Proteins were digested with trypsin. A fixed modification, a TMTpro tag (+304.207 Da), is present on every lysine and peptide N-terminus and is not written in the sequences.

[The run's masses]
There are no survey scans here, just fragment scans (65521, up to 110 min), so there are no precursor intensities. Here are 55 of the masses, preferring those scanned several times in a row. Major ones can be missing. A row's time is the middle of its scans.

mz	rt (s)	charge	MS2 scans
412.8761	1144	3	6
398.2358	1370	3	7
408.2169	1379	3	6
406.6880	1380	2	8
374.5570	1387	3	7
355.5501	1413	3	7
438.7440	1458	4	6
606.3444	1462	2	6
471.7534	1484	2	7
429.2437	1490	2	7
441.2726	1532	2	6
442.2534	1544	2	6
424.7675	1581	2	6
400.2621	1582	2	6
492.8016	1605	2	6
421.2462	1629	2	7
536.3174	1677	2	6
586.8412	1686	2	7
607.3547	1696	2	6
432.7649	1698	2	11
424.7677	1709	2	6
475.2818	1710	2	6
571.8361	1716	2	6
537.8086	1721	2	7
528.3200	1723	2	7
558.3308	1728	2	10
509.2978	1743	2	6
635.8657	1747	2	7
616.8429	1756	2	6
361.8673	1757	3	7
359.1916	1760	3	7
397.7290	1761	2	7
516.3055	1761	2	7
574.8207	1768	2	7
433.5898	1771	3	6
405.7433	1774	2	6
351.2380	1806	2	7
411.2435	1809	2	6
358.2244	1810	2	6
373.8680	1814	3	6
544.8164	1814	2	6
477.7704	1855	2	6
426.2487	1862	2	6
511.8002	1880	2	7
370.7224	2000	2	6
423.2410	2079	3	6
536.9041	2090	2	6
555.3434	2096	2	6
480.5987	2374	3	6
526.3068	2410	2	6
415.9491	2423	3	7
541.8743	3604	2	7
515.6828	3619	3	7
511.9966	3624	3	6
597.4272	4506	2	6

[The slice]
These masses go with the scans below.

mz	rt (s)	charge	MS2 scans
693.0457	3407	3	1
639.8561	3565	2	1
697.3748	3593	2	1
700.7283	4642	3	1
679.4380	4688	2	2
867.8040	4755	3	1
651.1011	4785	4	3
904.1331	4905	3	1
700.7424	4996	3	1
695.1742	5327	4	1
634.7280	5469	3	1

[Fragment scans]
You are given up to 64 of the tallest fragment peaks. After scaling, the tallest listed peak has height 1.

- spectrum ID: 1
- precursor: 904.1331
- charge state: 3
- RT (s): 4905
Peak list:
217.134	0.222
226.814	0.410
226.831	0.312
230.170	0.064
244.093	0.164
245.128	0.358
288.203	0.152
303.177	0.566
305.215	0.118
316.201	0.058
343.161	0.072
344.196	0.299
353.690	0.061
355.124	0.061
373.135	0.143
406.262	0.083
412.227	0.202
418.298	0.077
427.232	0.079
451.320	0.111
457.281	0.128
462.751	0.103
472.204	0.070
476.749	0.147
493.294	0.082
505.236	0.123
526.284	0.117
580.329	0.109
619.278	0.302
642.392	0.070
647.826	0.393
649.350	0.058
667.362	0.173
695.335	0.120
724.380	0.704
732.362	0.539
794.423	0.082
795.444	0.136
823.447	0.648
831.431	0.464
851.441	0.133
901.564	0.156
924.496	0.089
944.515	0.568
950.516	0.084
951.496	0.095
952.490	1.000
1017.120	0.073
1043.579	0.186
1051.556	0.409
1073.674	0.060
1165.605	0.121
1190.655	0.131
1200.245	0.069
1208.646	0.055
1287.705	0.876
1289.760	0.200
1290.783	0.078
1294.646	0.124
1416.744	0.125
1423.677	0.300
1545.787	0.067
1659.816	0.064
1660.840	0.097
Match: TSSSGVEVNEEPFVLVINSDQR (99%)
Annotation: 952.490 b7; 1287.705 y11; 724.380 b5; 823.447 b6; 944.515 y8; 303.177 y2; 732.362 y6; 831.431 y7; 1051.556 b8; 245.128 internal-PF; 619.278 y5; 1423.677 b11; 344.196 internal-PFV; 217.134 internal-PF-CO; 1043.579 y9; 667.362 b4; 244.093 internal-NE; 373.135 internal-NEE; 1190.655 y10; 457.281 internal-PFVL; 1416.744 y12; 1294.646 b10; 505.236 y4; 1165.605 b9; 305.215 cleaved tag; 580.329 b3; 924.496 a7; 406.262 b1; 493.294 b2; 343.161 internal-EVN; 472.204 internal-EVNE; 1545.787 y13; 355.124 internal-NEE-H2O; 649.350 b4-H2O
Looks chimeric with: VSSSEGVTVGPVLM(+15.99)GVAKPVHVLTPIASVR, charge 4, m/z 903.53; its peaks: 642.392 y6; 794.423 b5; 851.441 b6; 950.516 b7

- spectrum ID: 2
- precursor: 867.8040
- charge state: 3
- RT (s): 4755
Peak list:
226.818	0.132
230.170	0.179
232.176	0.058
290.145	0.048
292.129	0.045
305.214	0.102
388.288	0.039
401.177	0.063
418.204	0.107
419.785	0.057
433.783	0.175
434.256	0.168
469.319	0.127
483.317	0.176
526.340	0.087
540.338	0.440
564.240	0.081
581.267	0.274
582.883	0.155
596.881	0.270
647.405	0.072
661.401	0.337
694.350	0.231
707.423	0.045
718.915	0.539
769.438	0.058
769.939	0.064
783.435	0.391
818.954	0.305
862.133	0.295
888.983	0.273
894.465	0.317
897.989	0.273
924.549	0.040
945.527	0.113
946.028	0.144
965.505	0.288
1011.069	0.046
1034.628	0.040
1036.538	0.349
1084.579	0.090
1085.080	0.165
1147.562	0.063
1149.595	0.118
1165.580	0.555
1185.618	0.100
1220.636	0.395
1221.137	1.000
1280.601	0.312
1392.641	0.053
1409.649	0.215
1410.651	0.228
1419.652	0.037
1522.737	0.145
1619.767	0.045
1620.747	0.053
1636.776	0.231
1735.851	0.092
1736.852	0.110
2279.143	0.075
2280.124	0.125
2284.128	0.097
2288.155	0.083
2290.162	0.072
Match: EKVNLEDEAASIIYQDR (99%)
Annotation: 1165.580 y10; 718.915 b7++; 540.338 b4++; 783.435 b8++; 1036.538 y9; 661.401 b6++; 894.465 y7; 1280.601 y11; 818.954 b9++; 862.133 p-NH3+++; 965.505 y8; 581.267 y4; 897.989 b11++; 888.983 b11-H2O++; 596.881 b5++; 1636.776 y14; 694.350 y5; 1410.651 y12 13C; 1409.649 y12; 483.317 b3++; 433.783 b2++; 434.256 b1; 1085.080 y16++ 13C; 1522.737 y13; 946.028 b12-H2O++ 13C; 945.527 b12-H2O++; 1736.852 y15 13C; 418.204 y3; 305.214 cleaved tag; 1735.851 y15; 1084.579 y16++; 564.240 y4-NH3; 401.177 y3-NH3; 1147.562 y10-H2O; 290.145 y2; 1011.069 b13++; 292.129 internal-YQ

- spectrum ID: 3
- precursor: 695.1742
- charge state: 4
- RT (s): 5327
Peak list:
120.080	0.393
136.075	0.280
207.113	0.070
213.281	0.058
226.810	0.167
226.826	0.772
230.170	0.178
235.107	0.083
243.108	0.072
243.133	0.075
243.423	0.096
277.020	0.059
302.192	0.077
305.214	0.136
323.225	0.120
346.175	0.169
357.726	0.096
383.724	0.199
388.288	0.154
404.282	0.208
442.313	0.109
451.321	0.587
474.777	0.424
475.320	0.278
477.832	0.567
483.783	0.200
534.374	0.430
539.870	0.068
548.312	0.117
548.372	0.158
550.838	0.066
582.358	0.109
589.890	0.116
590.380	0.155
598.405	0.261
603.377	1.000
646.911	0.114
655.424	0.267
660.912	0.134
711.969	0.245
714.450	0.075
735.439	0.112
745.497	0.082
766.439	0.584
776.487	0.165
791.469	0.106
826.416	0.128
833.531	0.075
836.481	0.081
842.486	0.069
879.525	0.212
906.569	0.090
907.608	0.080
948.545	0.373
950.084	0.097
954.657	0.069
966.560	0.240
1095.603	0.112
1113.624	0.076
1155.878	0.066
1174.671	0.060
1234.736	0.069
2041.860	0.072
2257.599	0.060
Match: VAQYISFLELNQIAKK (99%)
Annotation: 603.377 b3; 451.321 y1; 766.439 b4; 477.832 y3++; 534.374 y4++; 120.080 Imm-F; 948.545 b6-H2O; 136.075 Imm-Y; 475.320 b2; 655.424 y6++; 598.405 y5++; 711.969 y7++; 966.560 b6; 879.525 b5; 404.282 b1; 776.487 y8++; 305.214 cleaved tag; 589.890 y5-NH3++; 646.911 y6-NH3++; 1095.603 b7-H2O; 442.313 y2++; 950.084 y11++; 906.569 y10++; 235.107 internal-SF; 1113.624 b7; 243.133 internal-LE; 243.108 internal-NQ; 207.113 internal-SF-CO; 954.657 y3

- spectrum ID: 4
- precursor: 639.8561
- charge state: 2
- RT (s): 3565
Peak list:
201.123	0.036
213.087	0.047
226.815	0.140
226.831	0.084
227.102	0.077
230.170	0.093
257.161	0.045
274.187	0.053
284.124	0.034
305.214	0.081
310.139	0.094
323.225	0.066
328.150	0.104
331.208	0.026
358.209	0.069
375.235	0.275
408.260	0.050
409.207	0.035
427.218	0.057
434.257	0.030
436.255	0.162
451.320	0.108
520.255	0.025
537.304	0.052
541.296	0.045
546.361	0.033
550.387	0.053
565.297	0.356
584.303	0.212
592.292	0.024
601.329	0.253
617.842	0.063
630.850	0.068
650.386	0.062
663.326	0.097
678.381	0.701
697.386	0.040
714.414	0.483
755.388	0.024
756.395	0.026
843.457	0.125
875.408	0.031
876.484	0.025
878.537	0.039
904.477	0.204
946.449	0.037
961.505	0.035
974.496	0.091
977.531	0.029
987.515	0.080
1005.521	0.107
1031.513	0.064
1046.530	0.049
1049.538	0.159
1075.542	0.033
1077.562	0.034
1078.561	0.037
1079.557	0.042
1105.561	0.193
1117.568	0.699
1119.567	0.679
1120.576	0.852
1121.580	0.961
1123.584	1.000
Match: MELPETVR (99%)
Annotation: 678.381 b3; 714.414 y6; 565.297 b2; 375.235 y3; 601.329 y5; 584.303 y5-NH3; 904.477 b5; 436.255 b1; 843.457 y7; 1005.521 b6; 328.150 internal-PET; 310.139 internal-PET-H2O; 305.214 cleaved tag; 987.515 b6-H2O; 358.209 y3-NH3; 630.850 p-H2O++; 650.386 a3; 427.218 internal-PETV; 274.187 y2; 537.304 a2; 408.260 a1; 257.161 y2-NH3; 697.386 y6-NH3; 977.531 a6; 876.484 a5

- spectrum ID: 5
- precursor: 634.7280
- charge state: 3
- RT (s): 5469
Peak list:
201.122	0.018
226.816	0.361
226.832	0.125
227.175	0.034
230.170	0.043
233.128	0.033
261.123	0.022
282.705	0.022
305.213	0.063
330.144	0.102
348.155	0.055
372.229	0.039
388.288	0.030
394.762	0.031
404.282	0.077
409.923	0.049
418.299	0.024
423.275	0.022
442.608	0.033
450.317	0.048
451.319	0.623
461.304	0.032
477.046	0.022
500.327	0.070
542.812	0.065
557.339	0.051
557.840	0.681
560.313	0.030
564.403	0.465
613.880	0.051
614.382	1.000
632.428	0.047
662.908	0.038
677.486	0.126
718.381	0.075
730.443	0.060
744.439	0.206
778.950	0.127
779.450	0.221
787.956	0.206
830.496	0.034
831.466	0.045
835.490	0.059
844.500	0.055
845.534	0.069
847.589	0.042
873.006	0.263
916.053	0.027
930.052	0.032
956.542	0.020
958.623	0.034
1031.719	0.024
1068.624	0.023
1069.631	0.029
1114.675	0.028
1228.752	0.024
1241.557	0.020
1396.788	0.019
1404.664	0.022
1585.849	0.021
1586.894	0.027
Match: TILVGGLLLSAGNLTR (85%)
Annotation: 718.381 y7; 845.534 b6; 305.213 cleaved tag; 632.428 b3; 831.466 y8; 958.623 b7; 560.313 y5

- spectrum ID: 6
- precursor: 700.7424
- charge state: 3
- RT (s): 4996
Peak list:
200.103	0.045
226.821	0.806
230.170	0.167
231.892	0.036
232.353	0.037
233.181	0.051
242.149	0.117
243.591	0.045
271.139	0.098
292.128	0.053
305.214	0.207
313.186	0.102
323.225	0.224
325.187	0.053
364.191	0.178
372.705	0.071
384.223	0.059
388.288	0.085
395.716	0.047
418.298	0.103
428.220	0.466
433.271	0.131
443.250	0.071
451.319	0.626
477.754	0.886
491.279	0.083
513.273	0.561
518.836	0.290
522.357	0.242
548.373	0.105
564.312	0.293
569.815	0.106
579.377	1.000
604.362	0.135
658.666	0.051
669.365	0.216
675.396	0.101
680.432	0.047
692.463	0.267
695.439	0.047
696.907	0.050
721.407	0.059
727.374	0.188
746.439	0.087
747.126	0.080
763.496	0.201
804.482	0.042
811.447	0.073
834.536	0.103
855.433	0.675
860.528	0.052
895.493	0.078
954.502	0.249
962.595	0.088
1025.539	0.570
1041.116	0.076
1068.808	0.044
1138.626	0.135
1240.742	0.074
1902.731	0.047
Match: QMYQVAIQAAIGAK (99%)
Annotation: 579.377 y3; 855.433 b4; 451.319 y1; 1025.539 b6; 564.312 b2; 692.463 y4; 954.502 b5; 522.357 y2; 305.214 cleaved tag; 763.496 y5; 727.374 b3; 1138.626 b7; 433.271 b1; 242.149 internal-IQ; 834.536 y6; 313.186 internal-AIQ; 271.139 internal-QAA; 962.595 y7; 384.223 internal-AIQA; 292.128 internal-YQ; 200.103 internal-QA

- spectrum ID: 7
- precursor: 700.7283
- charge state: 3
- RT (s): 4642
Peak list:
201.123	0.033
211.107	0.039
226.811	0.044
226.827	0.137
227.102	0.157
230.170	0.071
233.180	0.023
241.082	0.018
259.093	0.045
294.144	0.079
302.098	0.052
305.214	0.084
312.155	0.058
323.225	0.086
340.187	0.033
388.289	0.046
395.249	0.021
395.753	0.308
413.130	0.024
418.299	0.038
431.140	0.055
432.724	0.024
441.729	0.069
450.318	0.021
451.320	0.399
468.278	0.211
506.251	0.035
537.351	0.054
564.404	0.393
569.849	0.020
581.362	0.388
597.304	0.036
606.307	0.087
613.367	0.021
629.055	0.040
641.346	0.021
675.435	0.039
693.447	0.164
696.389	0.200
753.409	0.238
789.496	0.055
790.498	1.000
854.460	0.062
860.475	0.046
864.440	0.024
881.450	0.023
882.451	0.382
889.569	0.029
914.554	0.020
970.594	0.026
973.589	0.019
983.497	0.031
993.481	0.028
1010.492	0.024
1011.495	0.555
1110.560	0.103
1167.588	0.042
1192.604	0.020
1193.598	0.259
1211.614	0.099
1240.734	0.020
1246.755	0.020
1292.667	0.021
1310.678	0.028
Match: YLN(+0.98)GEEVTVPELK (99%)
Annotation: 790.498 y4; 1011.495 b6; 451.320 y1; 564.404 y2; 581.362 b2; 882.451 b5; 395.753 y4++; 1193.598 b8-H2O; 753.409 b4; 468.278 b1; 696.389 b3; 693.447 y3; 227.102 internal-PE; 1110.560 b7; 1211.614 b8; 305.214 cleaved tag; 854.460 a5; 431.140 internal-N(+0.98)GEE; 302.098 internal-N(+0.98)GE; 259.093 internal-EE; 675.435 y3-H2O; 201.123 internal-VT; 340.187 internal-PEL; 983.497 a6; 889.569 y5; 993.481 b6-H2O; 1310.678 b9; 864.440 b5-H2O; 1292.667 b9-H2O; 973.589 y6-NH3; 241.082 internal-EE-H2O

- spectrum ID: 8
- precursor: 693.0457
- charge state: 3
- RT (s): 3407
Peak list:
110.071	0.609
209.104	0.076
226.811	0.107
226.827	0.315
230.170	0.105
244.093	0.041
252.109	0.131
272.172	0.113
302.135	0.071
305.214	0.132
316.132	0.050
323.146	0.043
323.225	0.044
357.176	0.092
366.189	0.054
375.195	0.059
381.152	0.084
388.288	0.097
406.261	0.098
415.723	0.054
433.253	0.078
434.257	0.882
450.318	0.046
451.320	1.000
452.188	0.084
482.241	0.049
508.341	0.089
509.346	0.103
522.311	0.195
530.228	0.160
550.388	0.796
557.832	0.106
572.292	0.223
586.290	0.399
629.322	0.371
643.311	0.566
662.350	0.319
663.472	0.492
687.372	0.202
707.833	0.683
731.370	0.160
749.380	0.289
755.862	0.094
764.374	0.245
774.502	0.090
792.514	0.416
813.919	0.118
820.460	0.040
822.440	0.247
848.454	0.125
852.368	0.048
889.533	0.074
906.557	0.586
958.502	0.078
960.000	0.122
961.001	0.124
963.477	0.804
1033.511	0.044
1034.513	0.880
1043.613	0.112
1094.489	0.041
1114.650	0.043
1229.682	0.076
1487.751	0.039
Match: EPMSVDAHNELVK (99%)
Annotation: 451.320 y1; 434.257 b1; 1034.513 b7; 963.477 b6; 550.388 y2; 707.833 b10++; 110.071 Imm-H; 906.557 y5; 643.311 b9++; 663.472 y3; 792.514 y4; 586.290 b8++; 662.350 b3; 749.380 b4; 822.440 y12++; 764.374 b11++; 687.372 p-NH3+++; 522.311 y6++; 731.370 b4-H2O; 530.228 internal-PMSVD; 305.214 cleaved tag; 252.109 internal-HN; 848.454 b5; 1043.613 y6; 557.832 y7++; 406.261 a1; 755.862 b11-NH3++; 357.176 internal-NEL; 774.502 y4-H2O; 381.152 internal-HNE; 452.188 internal-AHNE; 1229.682 y8; 209.104 internal-AH; 889.533 y5-NH3; 302.135 internal-SVD; 316.132 internal-PMS; 1114.650 y7; 323.146 internal-AHN; 244.093 internal-NE; 820.460 a5

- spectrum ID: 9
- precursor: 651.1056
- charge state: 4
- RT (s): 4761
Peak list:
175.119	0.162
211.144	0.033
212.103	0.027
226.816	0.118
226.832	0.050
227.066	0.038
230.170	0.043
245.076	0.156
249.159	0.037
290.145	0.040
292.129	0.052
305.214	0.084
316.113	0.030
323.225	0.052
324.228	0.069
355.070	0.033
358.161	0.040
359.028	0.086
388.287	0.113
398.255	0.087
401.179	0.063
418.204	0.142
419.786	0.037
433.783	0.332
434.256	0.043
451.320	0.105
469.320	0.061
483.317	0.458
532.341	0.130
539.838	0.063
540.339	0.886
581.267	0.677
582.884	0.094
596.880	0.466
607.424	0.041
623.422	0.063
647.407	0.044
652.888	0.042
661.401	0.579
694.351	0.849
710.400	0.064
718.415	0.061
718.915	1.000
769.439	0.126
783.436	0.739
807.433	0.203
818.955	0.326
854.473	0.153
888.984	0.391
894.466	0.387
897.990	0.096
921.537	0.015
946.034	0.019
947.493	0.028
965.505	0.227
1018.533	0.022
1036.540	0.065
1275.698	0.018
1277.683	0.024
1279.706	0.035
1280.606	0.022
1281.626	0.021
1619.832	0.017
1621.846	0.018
The same neutral mass as scan 2, at another charge and at about the same time. Shared peaks include scan 2's y2, y3, y4, y5, y7, y8, y9 and y11.
Match: EKVNLEDEAASIIYQDR (99%)
Annotation: 718.915 b7++; 540.339 b4++; 694.351 y5; 783.436 b8++; 581.267 y4; 661.401 b6++; 596.880 b5++; 483.317 b3++; 888.984 b11-H2O++; 894.466 y7; 433.783 b2++; 818.955 b9++; 965.505 y8; 807.433 y6; 175.119 y1; 245.076 internal-ED; 854.473 b10++; 418.204 y3; 897.990 b11++; 305.214 cleaved tag; 1036.540 y9; 710.400 b7-NH3++; 401.179 y3-NH3; 292.129 internal-YQ; 434.256 b1; 652.888 b6-NH3++; 290.145 y2; 358.161 internal-LED; 227.066 internal-ED-H2O; 316.113 internal-DEA; 947.493 y8-H2O; 1018.533 y9-H2O; 1280.606 y11

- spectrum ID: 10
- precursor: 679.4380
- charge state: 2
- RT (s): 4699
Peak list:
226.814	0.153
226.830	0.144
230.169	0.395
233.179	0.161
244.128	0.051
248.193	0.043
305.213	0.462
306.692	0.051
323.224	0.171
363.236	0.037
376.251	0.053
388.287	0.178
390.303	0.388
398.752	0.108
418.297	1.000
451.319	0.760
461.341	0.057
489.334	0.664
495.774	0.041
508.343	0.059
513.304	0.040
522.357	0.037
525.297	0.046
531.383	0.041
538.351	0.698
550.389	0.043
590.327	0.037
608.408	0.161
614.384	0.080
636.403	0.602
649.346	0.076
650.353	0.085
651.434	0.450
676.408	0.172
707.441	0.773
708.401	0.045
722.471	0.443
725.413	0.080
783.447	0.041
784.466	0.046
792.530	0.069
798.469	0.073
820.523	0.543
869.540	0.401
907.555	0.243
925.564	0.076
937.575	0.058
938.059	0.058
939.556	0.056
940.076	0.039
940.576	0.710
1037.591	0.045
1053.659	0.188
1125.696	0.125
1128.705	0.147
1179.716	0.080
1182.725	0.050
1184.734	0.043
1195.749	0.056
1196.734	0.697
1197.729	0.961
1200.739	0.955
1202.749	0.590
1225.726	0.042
Match: LAFALSK (98%)
Annotation: 418.297 b1; 707.441 b4; 451.319 y1; 940.576 y6; 538.351 y2; 489.334 b2; 636.403 b3; 820.523 b5; 305.213 cleaved tag; 651.434 y3; 722.471 y4; 869.540 y5; 390.303 a1; 907.555 b6; 608.408 a3; 792.530 a5; 461.341 a2

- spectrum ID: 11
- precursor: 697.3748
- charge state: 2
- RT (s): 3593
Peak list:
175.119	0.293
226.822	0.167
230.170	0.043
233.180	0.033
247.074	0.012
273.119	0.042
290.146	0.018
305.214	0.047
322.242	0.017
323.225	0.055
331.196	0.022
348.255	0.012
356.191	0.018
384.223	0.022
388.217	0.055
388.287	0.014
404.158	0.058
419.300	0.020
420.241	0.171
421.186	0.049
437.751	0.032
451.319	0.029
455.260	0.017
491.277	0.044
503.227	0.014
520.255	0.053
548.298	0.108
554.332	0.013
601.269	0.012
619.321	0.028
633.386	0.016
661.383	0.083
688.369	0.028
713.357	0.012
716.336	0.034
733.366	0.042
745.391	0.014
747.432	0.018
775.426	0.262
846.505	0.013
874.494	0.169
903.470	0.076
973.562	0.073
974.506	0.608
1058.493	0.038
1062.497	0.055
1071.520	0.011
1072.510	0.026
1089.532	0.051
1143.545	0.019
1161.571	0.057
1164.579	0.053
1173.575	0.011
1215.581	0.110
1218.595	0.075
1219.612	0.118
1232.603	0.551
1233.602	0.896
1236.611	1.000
Match: DAGLNVVMDR (99%)
Annotation: 974.506 y9; 175.119 y1; 775.426 b5; 420.241 b1; 874.494 b6; 548.298 b3; 661.383 b4; 903.470 y8; 973.562 b7; 404.158 y3-NH3; 520.255 y4; 421.186 y3; 305.214 cleaved tag; 491.277 b2; 733.366 y6; 273.119 y2-NH3; 716.336 y6-NH3; 619.321 y5; 688.369 p-H2O++; 384.223 internal-GLNV; 356.191 internal-AGLN; 747.432 a5; 290.146 y2; 633.386 a4; 503.227 y4-NH3; 846.505 a6

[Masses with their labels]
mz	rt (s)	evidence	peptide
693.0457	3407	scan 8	EPMSVDAHNELVK
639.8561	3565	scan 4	MELPETVR
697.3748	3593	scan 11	DAGLNVVMDR
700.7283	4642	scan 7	YLN(+0.98)GEEVTVPELK
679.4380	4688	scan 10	LAFALSK
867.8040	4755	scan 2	EKVNLEDEAASIIYQDR
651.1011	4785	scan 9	EKVNLEDEAASIIYQDR
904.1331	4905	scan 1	TSSSGVEVNEEPFVLVINSDQR
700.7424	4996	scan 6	QMYQVAIQAAIGAK
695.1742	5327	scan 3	VAQYISFLELNQIAKK
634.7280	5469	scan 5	TILVGGLLLSAGNLTR